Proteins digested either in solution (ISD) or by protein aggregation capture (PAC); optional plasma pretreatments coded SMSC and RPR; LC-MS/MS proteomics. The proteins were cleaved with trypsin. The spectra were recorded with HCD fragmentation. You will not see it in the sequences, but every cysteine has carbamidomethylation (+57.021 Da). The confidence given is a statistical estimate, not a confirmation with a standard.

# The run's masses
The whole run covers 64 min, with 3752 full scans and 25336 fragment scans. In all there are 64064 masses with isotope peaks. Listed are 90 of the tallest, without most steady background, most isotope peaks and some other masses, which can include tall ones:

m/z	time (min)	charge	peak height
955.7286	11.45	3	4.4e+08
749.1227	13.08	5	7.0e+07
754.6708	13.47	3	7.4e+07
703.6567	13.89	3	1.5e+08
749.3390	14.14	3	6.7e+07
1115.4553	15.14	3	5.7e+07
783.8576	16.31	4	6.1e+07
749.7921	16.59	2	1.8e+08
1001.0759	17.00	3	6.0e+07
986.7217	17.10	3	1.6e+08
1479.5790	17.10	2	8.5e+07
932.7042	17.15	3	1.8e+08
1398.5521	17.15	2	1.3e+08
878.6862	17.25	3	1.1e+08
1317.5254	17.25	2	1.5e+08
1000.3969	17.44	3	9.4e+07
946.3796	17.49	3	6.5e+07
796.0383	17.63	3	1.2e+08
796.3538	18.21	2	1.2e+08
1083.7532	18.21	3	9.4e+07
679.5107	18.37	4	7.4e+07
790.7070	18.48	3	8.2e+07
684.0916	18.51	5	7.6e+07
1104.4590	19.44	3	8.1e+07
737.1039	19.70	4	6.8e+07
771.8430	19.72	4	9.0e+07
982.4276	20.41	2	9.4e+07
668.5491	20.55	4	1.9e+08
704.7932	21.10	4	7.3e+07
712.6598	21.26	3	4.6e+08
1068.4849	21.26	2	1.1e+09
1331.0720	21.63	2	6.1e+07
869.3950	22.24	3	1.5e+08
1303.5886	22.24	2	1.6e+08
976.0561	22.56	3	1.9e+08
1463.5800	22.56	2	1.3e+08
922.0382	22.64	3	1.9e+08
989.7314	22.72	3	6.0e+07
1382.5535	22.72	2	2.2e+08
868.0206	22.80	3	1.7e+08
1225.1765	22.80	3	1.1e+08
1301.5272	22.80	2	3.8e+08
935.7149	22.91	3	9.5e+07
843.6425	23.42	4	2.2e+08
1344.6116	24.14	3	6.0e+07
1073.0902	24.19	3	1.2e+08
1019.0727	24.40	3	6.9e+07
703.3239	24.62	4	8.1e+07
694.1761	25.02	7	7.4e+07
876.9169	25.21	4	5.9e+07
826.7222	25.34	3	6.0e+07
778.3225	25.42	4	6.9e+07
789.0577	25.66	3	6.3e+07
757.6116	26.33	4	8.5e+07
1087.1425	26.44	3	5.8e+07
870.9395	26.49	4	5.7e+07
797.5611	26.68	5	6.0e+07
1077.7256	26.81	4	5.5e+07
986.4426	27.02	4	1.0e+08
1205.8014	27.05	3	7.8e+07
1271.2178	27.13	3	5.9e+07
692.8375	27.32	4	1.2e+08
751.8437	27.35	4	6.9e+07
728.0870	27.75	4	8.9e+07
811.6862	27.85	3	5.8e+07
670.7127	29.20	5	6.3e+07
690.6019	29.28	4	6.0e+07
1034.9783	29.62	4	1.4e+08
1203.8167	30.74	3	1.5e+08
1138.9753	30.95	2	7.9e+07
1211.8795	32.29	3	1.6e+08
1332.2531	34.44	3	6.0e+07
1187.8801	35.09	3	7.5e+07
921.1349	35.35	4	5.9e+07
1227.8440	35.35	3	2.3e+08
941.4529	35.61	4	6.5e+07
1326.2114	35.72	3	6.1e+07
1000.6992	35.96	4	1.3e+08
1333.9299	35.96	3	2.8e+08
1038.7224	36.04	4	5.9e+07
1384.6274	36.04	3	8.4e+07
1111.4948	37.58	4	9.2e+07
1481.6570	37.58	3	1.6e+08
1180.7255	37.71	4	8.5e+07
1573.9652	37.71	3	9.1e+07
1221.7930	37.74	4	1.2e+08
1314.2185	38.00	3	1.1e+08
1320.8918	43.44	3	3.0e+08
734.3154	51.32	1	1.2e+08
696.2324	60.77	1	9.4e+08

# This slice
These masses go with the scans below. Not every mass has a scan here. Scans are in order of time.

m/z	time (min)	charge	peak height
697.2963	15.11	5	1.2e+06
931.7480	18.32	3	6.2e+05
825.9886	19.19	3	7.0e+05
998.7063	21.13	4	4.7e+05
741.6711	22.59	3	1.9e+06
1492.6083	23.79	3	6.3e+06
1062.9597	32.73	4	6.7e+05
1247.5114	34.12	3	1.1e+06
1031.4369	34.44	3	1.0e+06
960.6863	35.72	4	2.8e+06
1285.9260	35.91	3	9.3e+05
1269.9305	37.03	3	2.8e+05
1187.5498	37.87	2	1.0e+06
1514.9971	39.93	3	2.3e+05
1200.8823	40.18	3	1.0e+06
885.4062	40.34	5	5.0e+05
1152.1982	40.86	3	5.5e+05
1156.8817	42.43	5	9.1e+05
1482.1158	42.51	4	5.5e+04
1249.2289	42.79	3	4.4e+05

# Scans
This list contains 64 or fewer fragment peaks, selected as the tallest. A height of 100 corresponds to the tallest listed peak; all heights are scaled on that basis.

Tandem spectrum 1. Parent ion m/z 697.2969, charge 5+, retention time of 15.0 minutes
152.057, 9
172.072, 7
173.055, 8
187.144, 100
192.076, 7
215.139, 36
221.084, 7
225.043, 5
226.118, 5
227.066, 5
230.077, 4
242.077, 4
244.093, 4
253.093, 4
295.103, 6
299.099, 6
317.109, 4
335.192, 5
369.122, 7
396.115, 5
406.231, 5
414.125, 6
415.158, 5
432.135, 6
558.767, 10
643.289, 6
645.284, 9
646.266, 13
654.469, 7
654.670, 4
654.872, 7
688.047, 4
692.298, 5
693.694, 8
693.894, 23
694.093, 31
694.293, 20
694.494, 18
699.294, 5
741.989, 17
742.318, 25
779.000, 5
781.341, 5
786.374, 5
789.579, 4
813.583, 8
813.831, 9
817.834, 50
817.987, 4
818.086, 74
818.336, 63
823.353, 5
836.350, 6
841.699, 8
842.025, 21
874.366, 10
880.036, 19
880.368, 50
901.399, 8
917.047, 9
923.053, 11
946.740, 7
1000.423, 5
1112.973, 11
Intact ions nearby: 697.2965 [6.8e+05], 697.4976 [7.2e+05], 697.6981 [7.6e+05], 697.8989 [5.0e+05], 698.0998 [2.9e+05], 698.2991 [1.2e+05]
Candidate: TLNGGSDAQDGNQPQHN(deam)GESNEDSKDNHEASTK (0.75); or TLN(deam)GGSDAQDGNQPQHNGESNEDSKDNHEASTK (0.10)
Assignments for the first candidate: 172.07 internal NG | 173.06 internal DG | 187.14 a2 | 215.14 b2 | 226.12 internal QP | 230.08 internal DN | 244.09 internal QD | 253.09 internal HN(deam) | 317.11 internal GGSD | 335.19 y3 | 406.23 y4 | 415.16 internal QDGN | 558.77 y10^2 | 645.28 b7 | 654.47 y31^5 | 654.67 y31^5 13C | 654.87 y31^5 13C2 | 693.69 p-H2O^5 | 693.89 p-NH3^5 | 694.09 p-NH3^5 13C | 694.29 p-NH3^5 13C2 | 694.49 p-NH3^5 13C3 | 699.29 b8-NH3 | 742.32 y20^3 | 781.34 y14^2 | 786.37 y7 | 842.03 y23^3 | 874.37 y16^2 | 880.37 y24^3 | 901.40 y8 | 923.05 y25^3 | 946.74 y26^3 | 1000.42 y18^2 | 1112.97 y20^2

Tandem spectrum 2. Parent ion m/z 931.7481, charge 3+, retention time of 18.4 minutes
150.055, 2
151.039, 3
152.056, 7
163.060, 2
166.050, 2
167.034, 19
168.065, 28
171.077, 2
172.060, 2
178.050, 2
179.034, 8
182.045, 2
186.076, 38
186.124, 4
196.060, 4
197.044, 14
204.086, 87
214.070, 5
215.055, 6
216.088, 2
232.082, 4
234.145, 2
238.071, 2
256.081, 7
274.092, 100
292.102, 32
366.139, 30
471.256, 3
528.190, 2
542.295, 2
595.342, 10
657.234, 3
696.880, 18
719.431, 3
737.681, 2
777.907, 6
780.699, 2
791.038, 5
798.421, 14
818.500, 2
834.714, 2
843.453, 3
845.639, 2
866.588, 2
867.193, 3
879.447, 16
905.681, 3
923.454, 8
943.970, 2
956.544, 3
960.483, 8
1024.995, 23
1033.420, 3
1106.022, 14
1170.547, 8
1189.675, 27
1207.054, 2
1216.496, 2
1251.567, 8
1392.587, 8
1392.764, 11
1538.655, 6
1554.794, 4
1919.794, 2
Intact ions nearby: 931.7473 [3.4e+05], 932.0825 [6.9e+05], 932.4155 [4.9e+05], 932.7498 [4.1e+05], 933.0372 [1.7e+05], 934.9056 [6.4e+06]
Candidate: GEGKVATTVISK plus O-linked sugar of composition HexNAc2Hex2NeuAc3 (+1603.551 Da), site not determined (0.90)
Assignments: 168.07 ox HexNAc-2H2O | 186.08 ox HexNAc-H2O | 186.12 internal GK | 204.09 ox HexNAc | 234.15 y2 | 274.09 ox NeuAc-H2O | 292.10 ox NeuAc | 366.14 ox HexHexNAc | 471.26 b5 | 528.19 ox Hex2HexNAc | 542.30 b6 | 595.34 Y0^2 | 657.23 ox HexHexNAcNeuAc | 696.88 Y1^2 | 719.43 y7 | 818.50 y8 | 843.45 b9 | 956.54 b10 | 1189.68 Y0 | 1392.76 Y1

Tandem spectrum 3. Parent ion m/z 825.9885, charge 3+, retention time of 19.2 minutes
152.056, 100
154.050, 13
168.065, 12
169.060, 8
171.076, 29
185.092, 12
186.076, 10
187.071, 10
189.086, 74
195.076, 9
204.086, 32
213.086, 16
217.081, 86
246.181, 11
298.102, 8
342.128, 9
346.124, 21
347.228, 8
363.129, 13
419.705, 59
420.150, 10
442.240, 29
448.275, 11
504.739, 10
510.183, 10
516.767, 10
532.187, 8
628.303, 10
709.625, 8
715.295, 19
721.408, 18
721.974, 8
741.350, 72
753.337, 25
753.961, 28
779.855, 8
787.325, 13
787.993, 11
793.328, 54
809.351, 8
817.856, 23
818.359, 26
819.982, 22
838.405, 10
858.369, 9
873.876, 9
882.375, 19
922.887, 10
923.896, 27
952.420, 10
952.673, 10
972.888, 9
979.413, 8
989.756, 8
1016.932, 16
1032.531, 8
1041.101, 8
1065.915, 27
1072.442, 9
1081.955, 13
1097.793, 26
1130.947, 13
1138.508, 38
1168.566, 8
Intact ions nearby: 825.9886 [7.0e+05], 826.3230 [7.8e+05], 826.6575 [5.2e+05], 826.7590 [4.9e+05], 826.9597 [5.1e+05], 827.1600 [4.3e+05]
Candidate: SEEGET(ph)EEDDQDSSHSSVTTVK (0.99)
Assignments: 189.09 a2 | 217.08 b2 | 246.18 y2 | 346.12 b3 | 347.23 y3 | 448.28 y4 | 516.77 y10^2 | 532.19 b5 | 721.41 y7 | 753.34 y14^2 | 753.96 y20^3 | 793.33 p-H3PO4^3 | 809.35 y15-NH3^2 | 817.86 y15^2 | 818.36 y15^2 13C | 819.98 p-H2O^3 | 882.38 y16^2 | 923.90 y17-H3PO4^2 | 972.89 y17^2 | 1016.93 y19-H3PO4^2 | 1032.53 y10 | 1065.92 y19^2

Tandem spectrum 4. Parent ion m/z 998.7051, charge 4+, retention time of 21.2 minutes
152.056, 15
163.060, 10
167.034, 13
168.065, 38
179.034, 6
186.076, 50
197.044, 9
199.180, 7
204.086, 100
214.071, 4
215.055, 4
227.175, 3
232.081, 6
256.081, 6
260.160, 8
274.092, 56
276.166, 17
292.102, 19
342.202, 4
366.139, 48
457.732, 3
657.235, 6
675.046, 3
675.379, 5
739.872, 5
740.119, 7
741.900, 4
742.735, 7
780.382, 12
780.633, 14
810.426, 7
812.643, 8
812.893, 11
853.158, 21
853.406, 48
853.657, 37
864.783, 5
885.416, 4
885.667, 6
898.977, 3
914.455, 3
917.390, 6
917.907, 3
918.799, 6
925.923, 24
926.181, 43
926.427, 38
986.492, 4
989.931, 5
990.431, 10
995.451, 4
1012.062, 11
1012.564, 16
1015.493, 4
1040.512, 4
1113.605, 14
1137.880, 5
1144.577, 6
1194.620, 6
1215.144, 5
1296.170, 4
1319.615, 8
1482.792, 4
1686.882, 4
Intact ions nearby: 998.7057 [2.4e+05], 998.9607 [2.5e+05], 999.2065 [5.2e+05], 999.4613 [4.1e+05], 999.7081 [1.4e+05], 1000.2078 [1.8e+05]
Candidate: no peptide assigned

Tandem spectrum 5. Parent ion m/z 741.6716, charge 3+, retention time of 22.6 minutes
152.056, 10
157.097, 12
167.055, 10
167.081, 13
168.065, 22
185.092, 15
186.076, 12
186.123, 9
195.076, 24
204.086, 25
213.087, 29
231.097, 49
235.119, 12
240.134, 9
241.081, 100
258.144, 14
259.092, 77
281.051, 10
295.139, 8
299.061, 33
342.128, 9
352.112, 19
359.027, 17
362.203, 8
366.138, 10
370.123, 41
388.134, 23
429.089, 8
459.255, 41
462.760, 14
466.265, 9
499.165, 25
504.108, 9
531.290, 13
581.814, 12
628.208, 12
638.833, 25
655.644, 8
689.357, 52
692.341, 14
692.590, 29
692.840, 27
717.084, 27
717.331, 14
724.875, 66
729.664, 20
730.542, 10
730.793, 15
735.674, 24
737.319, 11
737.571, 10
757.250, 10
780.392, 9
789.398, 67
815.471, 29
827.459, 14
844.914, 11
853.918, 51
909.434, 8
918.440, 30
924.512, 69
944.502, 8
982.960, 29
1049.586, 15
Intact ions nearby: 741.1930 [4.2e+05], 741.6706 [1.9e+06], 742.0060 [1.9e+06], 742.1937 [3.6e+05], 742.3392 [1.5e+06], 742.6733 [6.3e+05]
Candidate: EEEEEEATNTHPPASLPSQK (0.99)
Assignments: 157.10 internal PS-CO | 167.08 internal PS-H2O | 185.09 internal PS | 231.10 a2 | 235.12 internal HP | 241.08 b2-H2O | 258.14 y2-NH3 | 259.09 b2 | 362.20 y3 | 370.12 b3-H2O | 388.13 b3 | 459.26 y4 | 462.76 y9^2 | 466.27 internal PPASL | 499.17 b4-H2O | 531.29 y10^2 | 581.81 y11^2 | 628.21 b5-H2O | 638.83 y12^2 | 655.64 y18^3 | 689.36 y13^2 | 724.88 y14^2 | 735.67 p-H2O^3 | 757.25 b6-H2O | 780.39 y15-H2O^2 | 789.40 y15^2 | 827.46 y8 | 844.91 y16-H2O^2 | 853.92 y16^2 | 909.43 y17-H2O^2 | 918.44 y17^2 | 924.51 y9 | 982.96 y18^2

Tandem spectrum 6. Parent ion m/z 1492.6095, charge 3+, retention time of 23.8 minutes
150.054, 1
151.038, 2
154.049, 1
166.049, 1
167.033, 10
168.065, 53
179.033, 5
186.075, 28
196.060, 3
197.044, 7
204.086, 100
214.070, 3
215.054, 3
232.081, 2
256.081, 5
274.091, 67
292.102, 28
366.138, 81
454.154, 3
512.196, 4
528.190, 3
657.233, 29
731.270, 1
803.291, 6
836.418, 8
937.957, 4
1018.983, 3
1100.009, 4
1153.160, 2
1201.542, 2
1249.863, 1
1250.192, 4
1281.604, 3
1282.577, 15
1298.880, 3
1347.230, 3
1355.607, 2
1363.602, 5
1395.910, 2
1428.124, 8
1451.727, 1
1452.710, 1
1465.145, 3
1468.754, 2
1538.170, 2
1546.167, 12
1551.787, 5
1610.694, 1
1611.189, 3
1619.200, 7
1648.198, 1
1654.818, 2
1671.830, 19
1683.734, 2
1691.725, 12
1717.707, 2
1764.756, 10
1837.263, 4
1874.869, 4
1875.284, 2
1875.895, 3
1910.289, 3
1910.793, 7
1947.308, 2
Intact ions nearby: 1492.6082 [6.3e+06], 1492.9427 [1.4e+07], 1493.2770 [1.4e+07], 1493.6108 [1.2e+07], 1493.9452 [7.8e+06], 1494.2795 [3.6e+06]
Candidate: no reliable match

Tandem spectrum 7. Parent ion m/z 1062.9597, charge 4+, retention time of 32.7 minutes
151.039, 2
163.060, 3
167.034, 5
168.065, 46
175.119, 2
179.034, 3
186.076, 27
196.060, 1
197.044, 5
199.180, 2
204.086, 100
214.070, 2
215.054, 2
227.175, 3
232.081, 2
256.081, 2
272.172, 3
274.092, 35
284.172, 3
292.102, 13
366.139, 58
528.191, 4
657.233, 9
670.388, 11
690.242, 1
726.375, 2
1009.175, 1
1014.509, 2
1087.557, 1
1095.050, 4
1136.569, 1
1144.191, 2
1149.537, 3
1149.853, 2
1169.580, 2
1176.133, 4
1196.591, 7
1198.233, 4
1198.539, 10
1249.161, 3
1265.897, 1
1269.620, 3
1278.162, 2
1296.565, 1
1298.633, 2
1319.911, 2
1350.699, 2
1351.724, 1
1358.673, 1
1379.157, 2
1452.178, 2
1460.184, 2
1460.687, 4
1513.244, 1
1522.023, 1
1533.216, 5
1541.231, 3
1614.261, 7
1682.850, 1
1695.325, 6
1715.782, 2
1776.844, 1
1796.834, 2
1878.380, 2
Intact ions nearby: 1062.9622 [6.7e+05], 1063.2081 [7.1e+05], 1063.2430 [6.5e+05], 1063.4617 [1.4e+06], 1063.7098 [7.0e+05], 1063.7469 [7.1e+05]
Candidate: not identified

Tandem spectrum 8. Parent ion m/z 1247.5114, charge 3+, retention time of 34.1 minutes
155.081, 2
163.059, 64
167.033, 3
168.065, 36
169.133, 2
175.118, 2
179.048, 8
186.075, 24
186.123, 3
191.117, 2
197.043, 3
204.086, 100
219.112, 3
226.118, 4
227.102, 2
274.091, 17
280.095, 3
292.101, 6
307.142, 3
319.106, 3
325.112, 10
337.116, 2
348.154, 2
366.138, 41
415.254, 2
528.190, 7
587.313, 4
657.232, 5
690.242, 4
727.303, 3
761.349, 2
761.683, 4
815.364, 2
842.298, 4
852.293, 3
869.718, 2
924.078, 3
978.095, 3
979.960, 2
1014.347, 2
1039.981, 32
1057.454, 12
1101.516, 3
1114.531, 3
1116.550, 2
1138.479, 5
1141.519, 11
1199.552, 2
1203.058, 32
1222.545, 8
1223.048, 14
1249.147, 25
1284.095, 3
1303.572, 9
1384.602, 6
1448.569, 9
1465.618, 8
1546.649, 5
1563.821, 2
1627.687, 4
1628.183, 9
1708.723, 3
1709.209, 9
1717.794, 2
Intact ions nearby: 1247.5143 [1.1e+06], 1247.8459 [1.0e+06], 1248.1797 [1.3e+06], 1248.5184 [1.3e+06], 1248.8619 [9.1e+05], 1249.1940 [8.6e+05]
Candidate: no confident match

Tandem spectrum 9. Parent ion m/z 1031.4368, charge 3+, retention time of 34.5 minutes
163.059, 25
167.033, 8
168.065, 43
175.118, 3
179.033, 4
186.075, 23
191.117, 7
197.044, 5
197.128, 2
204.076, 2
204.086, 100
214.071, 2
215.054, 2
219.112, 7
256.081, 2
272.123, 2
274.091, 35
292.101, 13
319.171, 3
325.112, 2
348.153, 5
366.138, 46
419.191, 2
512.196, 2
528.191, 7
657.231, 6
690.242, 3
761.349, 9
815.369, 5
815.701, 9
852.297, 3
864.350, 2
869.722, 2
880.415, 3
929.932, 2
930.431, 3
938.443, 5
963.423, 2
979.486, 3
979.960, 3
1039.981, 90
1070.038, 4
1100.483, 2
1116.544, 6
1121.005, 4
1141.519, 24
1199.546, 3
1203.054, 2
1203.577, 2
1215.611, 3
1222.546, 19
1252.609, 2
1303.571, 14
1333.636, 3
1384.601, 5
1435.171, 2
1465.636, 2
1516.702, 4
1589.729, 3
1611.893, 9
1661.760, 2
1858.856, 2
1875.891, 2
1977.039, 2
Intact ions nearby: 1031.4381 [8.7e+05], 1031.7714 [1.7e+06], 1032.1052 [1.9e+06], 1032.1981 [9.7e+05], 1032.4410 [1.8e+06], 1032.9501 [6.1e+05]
Candidate: FAEAACDVVHVM(ox)LNGSR with an N-glycan of about 1200 Da, composition not settled (0.90)
Assignments: 168.07 ox HexNAc-2H2O | 175.12 y1 | 186.08 ox HexNAc-H2O | 191.12 a2 | 204.09 ox HexNAc | 219.11 b2 | 272.12 internal AEA | 319.17 y3 | 348.15 b3 | 366.14 ox HexHexNAc | 419.19 b4 | 512.20 ox HexHexNAcFuc | 528.19 ox Hex2HexNAc | 815.37 Y2+Fuc^3 | 815.70 Y2+Fuc^3 13C | 864.35 b8 | 963.42 b9 | 1100.48 b10 | 1121.01 Y1+Fuc^2 | 1199.55 b11 | 1222.55 Y2+Fuc^2

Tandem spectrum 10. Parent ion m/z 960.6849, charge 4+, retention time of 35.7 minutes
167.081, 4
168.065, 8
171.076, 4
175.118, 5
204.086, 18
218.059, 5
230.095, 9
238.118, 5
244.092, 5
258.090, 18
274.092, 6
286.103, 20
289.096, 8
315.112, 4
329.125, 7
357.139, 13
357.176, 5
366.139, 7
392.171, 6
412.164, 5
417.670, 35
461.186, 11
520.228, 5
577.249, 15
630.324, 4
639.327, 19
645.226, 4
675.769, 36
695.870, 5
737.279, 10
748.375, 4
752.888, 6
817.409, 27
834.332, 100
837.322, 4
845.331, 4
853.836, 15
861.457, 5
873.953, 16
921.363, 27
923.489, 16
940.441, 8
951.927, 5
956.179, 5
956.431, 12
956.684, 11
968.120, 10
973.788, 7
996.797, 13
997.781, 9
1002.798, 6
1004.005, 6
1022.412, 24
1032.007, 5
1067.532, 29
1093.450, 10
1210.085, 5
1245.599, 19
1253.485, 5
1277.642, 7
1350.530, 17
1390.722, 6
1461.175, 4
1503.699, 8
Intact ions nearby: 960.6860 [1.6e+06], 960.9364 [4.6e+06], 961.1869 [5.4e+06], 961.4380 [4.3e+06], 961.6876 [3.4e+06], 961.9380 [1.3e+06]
Candidate: LSAHTHTLSLTDINELVCGAP(ox)GDAPCATSPCGGAGCR (0.70)
Assignments: 171.08 internal P(ox)G | 175.12 y1 | 218.06 internal CG | 230.10 internal PC-CO | 244.09 internal NE | 258.09 internal PC | 286.10 internal P(ox)GD | 289.10 internal CGA | 315.11 internal PCG | 329.13 internal APC | 357.14 internal AP(ox)GD | 357.18 internal INE | 392.17 y3 | 417.67 y8^2 | 461.19 y9^2 | 520.23 y5 | 577.25 y6 | 630.32 b12-H2O^2 | 639.33 b12^2 | 675.77 y13^2 | 695.87 b13^2 | 737.28 y7 | 748.38 b7 | 752.89 b14^2 | 817.41 b15^2 | 834.33 y8 | 853.84 y17^2 | 861.46 b8 | 873.95 b16^2 | 921.36 y9 | 923.49 b17^2 | 956.18 p-H2O^4 | 956.43 p-NH3^4 | 956.68 p-NH3^4 13C | 973.79 b28^3 | 1002.80 b29^3 | 1022.41 y10 | 1032.01 b19^2 | 1067.53 b20^2 | 1093.45 y11 | 1210.09 b23^2 | 1245.60 b24^2 | 1253.49 y12 | 1277.64 b12 | 1350.53 y13 | 1390.72 b13 | 1503.70 b29^2

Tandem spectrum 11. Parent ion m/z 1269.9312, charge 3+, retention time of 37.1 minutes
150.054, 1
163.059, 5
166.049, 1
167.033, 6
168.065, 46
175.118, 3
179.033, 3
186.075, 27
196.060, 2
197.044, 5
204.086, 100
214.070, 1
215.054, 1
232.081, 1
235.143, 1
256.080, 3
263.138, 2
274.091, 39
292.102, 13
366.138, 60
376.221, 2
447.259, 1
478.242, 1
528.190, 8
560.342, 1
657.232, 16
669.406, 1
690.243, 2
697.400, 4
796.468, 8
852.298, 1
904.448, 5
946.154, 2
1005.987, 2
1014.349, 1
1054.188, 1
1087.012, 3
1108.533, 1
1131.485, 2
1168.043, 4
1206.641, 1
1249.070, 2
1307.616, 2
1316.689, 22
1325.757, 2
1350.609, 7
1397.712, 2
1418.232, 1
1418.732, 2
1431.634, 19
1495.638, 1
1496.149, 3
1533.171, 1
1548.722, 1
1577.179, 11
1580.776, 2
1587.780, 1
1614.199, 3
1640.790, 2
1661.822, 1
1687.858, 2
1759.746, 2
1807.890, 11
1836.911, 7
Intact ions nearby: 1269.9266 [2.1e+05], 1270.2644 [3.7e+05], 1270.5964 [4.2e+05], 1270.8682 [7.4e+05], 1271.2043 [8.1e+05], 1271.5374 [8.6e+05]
Candidate: VYIIAHVPVGYLPSSQNITAMR carrying about 1378 Da of N-glycan of unsettled composition (0.90)
Assignments: 168.07 ox HexNAc-2H2O | 175.12 y1 | 186.08 ox HexNAc-H2O | 204.09 ox HexNAc | 235.14 a2 | 263.14 b2 | 366.14 ox HexHexNAc | 376.22 b3 | 478.24 y4 | 528.19 ox Hex2HexNAc | 560.34 b5 | 669.41 a6 | 697.40 b6 | 796.47 b7 | 1316.69 Y1^2 | 1325.76 b12 | 1418.23 Y2^2 | 1418.73 Y2^2 13C

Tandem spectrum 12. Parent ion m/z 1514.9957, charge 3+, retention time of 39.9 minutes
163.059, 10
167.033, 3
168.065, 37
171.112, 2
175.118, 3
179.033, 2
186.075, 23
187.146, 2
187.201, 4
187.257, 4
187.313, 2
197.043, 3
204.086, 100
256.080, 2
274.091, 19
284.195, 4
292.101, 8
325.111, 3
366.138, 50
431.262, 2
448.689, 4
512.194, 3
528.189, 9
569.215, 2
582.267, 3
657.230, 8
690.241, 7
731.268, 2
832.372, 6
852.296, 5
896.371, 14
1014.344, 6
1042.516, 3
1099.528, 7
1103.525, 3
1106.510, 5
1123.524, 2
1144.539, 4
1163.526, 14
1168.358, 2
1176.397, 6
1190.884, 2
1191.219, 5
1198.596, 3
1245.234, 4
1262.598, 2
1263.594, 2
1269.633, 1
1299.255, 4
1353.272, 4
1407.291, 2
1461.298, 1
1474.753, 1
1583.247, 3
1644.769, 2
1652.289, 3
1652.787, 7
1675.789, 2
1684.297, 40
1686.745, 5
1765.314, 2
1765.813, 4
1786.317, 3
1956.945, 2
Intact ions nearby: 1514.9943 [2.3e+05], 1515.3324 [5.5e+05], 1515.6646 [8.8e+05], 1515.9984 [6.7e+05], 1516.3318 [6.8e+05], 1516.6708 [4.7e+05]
Candidate: AVIFFGDQEHPNVTEFAVGPLPGPCYM(ox)R, glycosylated (about 1378 Da of glycan, composition uncertain) (0.90)
Assignments: 168.07 ox HexNAc-2H2O | 171.11 b2 | 175.12 y1 | 186.08 ox HexNAc-H2O | 204.09 ox HexNAc | 284.20 b3 | 366.14 ox HexHexNAc | 431.26 b4 | 448.69 y7^2 | 528.19 ox Hex2HexNAc | 582.27 y10^2 | 832.37 y7-CH4SO | 896.37 y7 | 1099.53 y10-CH4SO | 1106.51 y9 | 1144.54 b10 | 1163.53 y10 | 1190.88 Y2^3 | 1191.22 Y2^3 13C | 1198.60 y11-CH4SO | 1262.60 y11 | 1263.59 y11 13C | 1269.63 y12-CH4SO | 1684.30 Y1^2 | 1956.95 y18-CH4SO

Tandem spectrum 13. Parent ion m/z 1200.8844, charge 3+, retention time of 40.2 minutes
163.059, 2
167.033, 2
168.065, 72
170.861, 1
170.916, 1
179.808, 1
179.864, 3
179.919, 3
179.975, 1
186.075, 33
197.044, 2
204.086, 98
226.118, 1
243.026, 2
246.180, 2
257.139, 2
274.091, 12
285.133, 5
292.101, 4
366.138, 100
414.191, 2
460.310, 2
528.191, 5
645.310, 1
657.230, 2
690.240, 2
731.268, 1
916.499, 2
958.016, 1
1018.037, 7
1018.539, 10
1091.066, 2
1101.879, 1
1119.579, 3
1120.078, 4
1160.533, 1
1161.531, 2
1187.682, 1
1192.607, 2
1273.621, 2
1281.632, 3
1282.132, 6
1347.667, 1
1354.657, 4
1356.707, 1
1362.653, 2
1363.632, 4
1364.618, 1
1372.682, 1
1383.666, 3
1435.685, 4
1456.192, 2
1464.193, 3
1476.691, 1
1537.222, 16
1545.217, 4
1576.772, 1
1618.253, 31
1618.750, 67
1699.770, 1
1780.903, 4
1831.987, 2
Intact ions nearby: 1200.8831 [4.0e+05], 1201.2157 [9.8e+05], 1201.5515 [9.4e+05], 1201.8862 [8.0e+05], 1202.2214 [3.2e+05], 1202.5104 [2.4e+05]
Candidate: HFFNVSDELALVTIVK plus an N-glycan near 1769 Da; its composition is open (0.90)
Assignments: 168.07 ox HexNAc-2H2O | 186.08 ox HexNAc-H2O | 204.09 ox HexNAc | 246.18 y2 | 257.14 a2 | 285.13 b2 | 366.14 ox HexHexNAc | 414.19 b3-H2O | 460.31 y4 | 528.19 ox Hex2HexNAc | 645.31 b5 | 916.50 Y0^2 | 1018.04 Y1^2 | 1018.54 Y1^2 13C | 1091.07 Y1+Fuc^2 | 1119.58 Y2^2 | 1120.08 Y2^2 13C | 1160.53 b10 | 1161.53 b10 13C | 1187.68 y11 | 1192.61 Y2+Fuc^2 | 1273.62 b11 | 1281.63 Y4^2 | 1282.13 Y4^2 13C | 1362.65 Y5^2 | 1372.68 b12 | 1831.99 Y0

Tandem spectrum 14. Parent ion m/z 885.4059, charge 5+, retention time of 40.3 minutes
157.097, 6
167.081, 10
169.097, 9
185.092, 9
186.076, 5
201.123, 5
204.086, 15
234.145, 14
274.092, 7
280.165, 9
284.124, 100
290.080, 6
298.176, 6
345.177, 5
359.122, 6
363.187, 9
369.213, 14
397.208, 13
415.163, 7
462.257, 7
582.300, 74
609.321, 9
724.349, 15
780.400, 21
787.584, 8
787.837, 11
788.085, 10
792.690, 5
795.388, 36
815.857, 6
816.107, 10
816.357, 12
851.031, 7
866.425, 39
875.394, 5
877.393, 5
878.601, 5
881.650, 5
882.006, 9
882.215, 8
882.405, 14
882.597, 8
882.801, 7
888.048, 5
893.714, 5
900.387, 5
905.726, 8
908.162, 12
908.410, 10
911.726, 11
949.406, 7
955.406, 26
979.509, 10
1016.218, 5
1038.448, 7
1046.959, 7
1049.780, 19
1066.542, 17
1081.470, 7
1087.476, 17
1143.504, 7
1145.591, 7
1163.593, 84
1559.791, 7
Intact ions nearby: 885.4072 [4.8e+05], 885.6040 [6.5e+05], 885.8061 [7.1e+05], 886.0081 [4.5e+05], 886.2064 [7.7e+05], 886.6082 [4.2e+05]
Candidate: ECCEK(hex)PLLEKSHCIAEVENDEMPADLPSLAADFVESK (0.25); or ECCEKPLLEK(hex)SHCIAEVENDEMPADLPSLAADFVESK (0.10)
Assignments for the first candidate: 157.10 internal PS-CO | 167.08 internal PS-H2O | 169.10 internal PA | 185.09 internal PS | 201.12 internal SL | 234.15 y2 | 280.17 internal LPS-H2O | 284.12 internal PAD | 290.08 b2 | 298.18 internal LPS | 345.18 y3-H2O | 359.12 internal END | 363.19 y3 | 369.21 internal PSLA | 397.21 internal PADL | 415.16 internal MPAD | 462.26 y4 | 582.30 y11^2 | 609.32 y5 | 724.35 y6 | 780.40 y15^2 | 795.39 y7 | 866.43 y8 | 882.01 p-NH3^5 | 882.22 p-NH3^5 13C | 911.73 b21^3 | 955.41 b22^3 | 979.51 y9 | 1049.78 b25^3 | 1066.54 y10 | 1087.48 b26^3 | 1145.59 y11-H2O | 1163.59 y11 | 1559.79 y15

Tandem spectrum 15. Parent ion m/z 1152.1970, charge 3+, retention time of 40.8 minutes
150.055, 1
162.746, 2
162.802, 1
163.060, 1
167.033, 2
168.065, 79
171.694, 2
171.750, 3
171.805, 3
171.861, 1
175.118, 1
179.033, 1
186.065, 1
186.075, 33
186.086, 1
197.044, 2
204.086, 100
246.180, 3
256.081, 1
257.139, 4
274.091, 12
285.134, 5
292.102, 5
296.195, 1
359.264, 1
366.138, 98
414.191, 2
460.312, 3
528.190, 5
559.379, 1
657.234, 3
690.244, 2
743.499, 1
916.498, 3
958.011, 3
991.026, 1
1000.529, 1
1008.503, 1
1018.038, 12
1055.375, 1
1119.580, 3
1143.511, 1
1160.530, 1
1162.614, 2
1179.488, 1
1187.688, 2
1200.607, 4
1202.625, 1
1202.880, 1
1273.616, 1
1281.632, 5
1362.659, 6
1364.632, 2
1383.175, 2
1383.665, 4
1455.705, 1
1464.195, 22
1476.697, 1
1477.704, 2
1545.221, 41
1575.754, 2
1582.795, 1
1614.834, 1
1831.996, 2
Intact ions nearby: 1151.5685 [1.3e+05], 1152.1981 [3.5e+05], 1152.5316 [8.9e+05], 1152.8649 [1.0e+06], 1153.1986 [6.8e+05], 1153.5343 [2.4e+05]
Candidate: HFFNVSDELALVTIVK plus an N-glycan near 1623 Da; its composition is open (0.90)
Assignments: 168.07 ox HexNAc-2H2O | 186.08 ox HexNAc-H2O | 204.09 ox HexNAc | 246.18 y2 | 257.14 a2 | 285.13 b2 | 359.26 y3 | 366.14 ox HexHexNAc | 414.19 b3-H2O | 460.31 y4 | 528.19 ox Hex2HexNAc | 559.38 y5 | 743.50 y7 | 916.50 Y0^2 | 1018.04 Y1^2 | 1119.58 Y2^2 | 1143.51 b10-NH3 | 1160.53 b10 | 1187.69 y11 | 1200.61 Y3^2 | 1273.62 b11 | 1281.63 Y4^2 | 1362.66 Y5^2 | 1832.00 Y0

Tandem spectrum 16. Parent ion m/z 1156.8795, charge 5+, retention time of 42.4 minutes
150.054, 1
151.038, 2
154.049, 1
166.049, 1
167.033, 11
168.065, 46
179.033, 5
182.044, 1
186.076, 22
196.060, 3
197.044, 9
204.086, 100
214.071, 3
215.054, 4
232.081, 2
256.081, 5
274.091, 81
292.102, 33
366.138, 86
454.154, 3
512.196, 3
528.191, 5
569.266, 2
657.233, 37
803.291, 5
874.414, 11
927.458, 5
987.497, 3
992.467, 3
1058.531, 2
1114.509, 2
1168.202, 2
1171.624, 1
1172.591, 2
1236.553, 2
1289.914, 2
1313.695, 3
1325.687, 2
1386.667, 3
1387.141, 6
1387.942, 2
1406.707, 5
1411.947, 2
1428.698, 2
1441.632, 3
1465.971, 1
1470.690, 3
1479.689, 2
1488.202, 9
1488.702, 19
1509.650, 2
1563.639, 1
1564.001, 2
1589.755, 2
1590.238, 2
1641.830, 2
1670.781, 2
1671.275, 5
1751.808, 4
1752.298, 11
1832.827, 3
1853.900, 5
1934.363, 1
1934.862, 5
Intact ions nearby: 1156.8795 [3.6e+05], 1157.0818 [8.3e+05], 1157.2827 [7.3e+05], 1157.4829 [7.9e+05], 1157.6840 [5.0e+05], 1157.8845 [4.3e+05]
Candidate: N(HexNAc5Hex6Fuc1NeuAc3)ISDGFDGIPDNVDAALALPAHSYSGR picked at isotope +1 (0.90)
Assignments: 168.07 ox HexNAc-2H2O | 186.08 ox HexNAc-H2O | 204.09 ox HexNAc | 274.09 ox NeuAc-H2O | 292.10 ox NeuAc | 366.14 ox HexHexNAc | 512.20 ox HexHexNAcFuc | 528.19 ox Hex2HexNAc | 569.27 y5 | 657.23 ox HexHexNAcNeuAc | 874.41 y8 | 927.46 y18^2 | 987.50 y9 | 992.47 Y1^3 | 1058.53 y10 | 1168.20 Y4^3 | 1171.62 y11 | 1313.70 y13 | 1386.67 Y0^2 | 1441.63 b14-H2O | 1488.20 Y1^2 | 1488.70 Y1^2 13C | 1641.83 y16 | 1832.83 Y5^2 | 1853.90 y18

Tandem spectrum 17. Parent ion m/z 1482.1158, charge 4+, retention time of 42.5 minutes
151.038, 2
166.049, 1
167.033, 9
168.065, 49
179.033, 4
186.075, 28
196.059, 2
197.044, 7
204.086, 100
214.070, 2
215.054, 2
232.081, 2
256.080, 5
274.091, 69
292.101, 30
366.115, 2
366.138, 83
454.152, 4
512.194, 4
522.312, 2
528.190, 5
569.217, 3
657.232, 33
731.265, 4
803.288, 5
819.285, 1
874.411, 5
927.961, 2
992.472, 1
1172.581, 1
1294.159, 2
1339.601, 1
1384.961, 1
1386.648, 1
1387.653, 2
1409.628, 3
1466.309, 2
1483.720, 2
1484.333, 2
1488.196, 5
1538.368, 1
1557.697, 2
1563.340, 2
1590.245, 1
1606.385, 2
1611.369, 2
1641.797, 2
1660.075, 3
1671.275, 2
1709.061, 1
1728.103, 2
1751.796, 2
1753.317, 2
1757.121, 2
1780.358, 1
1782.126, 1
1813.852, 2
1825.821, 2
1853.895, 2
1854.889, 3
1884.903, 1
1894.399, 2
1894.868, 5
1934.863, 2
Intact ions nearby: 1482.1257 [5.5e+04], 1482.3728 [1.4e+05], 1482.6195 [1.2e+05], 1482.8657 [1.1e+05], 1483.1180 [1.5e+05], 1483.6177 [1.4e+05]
Candidate: unknown

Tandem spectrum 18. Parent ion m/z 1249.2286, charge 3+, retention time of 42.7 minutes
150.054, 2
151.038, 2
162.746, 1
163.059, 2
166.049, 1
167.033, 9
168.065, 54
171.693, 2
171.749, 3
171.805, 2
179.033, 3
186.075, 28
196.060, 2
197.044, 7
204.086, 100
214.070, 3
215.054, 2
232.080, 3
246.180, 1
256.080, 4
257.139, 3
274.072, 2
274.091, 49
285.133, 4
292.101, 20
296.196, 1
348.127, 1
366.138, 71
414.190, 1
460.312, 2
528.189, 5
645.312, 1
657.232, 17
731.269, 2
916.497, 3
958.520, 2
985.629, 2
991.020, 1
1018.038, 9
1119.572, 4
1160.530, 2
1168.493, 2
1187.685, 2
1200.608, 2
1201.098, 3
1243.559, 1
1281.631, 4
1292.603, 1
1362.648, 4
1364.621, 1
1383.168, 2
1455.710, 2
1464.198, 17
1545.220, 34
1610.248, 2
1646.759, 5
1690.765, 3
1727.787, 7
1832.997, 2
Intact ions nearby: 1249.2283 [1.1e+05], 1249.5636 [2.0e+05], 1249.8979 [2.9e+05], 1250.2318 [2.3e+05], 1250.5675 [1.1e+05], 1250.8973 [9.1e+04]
Candidate: HFFN(HexNAc4Hex5NeuAc1)VSDELALVTIVK (0.90)
Assignments: 168.07 ox HexNAc-2H2O | 186.08 ox HexNAc-H2O | 204.09 ox HexNAc | 246.18 y2 | 257.14 a2 | 274.09 ox NeuAc-H2O | 285.13 b2 | 292.10 ox NeuAc | 366.14 ox HexHexNAc | 414.19 b3-H2O | 460.31 y4 | 528.19 ox Hex2HexNAc | 645.31 b5 | 657.23 ox HexHexNAcNeuAc | 916.50 Y0^2 | 985.63 y9 | 1018.04 Y1^2 | 1119.57 Y2^2 | 1160.53 b10 | 1187.69 y11 | 1200.61 Y3^2 | 1281.63 Y4^2 | 1362.65 Y5^2 | 1455.71 b13-H2O

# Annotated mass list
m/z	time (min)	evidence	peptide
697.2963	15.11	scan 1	TLNGGSDAQDGNQPQHN(deam)GESNEDSKDNHEASTK (site uncertain)
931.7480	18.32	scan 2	GEGKVATTVISK plus O-linked sugar of composition HexNAc2Hex2NeuAc3 (+1603.551 Da), site not determined
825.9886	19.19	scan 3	SEEGET(ph)EEDDQDSSHSSVTTVK
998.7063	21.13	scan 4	unlabelled
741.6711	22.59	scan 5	EEEEEEATNTHPPASLPSQK
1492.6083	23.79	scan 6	unlabelled
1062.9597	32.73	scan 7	unlabelled
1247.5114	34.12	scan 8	unlabelled
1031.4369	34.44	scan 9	FAEAACDVVHVM(ox)LNGSR with an N-glycan of about 1200 Da, composition not settled
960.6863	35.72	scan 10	LSAHTHTLSLTDINELVCGAP(ox)GDAPCATSPCGGAGCR (uncertain)
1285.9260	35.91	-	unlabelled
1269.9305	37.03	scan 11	VYIIAHVPVGYLPSSQNITAMR plus an N-glycan near 1378 Da; its composition is open
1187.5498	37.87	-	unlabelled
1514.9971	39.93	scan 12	AVIFFGDQEHPNVTEFAVGPLPGPCYM(ox)R with an N-glycan of about 1378 Da, composition not settled
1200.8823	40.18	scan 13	HFFNVSDELALVTIVK plus an N-glycan near 1769 Da; its composition is open
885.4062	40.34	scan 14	ECCEK(hex)PLLEKSHCIAEVENDEMPADLPSLAADFVESK (only a guess)
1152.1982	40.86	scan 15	HFFNVSDELALVTIVK, glycosylated (about 1623 Da of glycan, composition uncertain)
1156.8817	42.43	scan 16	N(HexNAc5Hex6Fuc1NeuAc3)ISDGFDGIPDNVDAALALPAHSYSGR picked at isotope +1
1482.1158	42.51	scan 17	unlabelled
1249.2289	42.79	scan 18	HFFN(HexNAc4Hex5NeuAc1)VSDELALVTIVK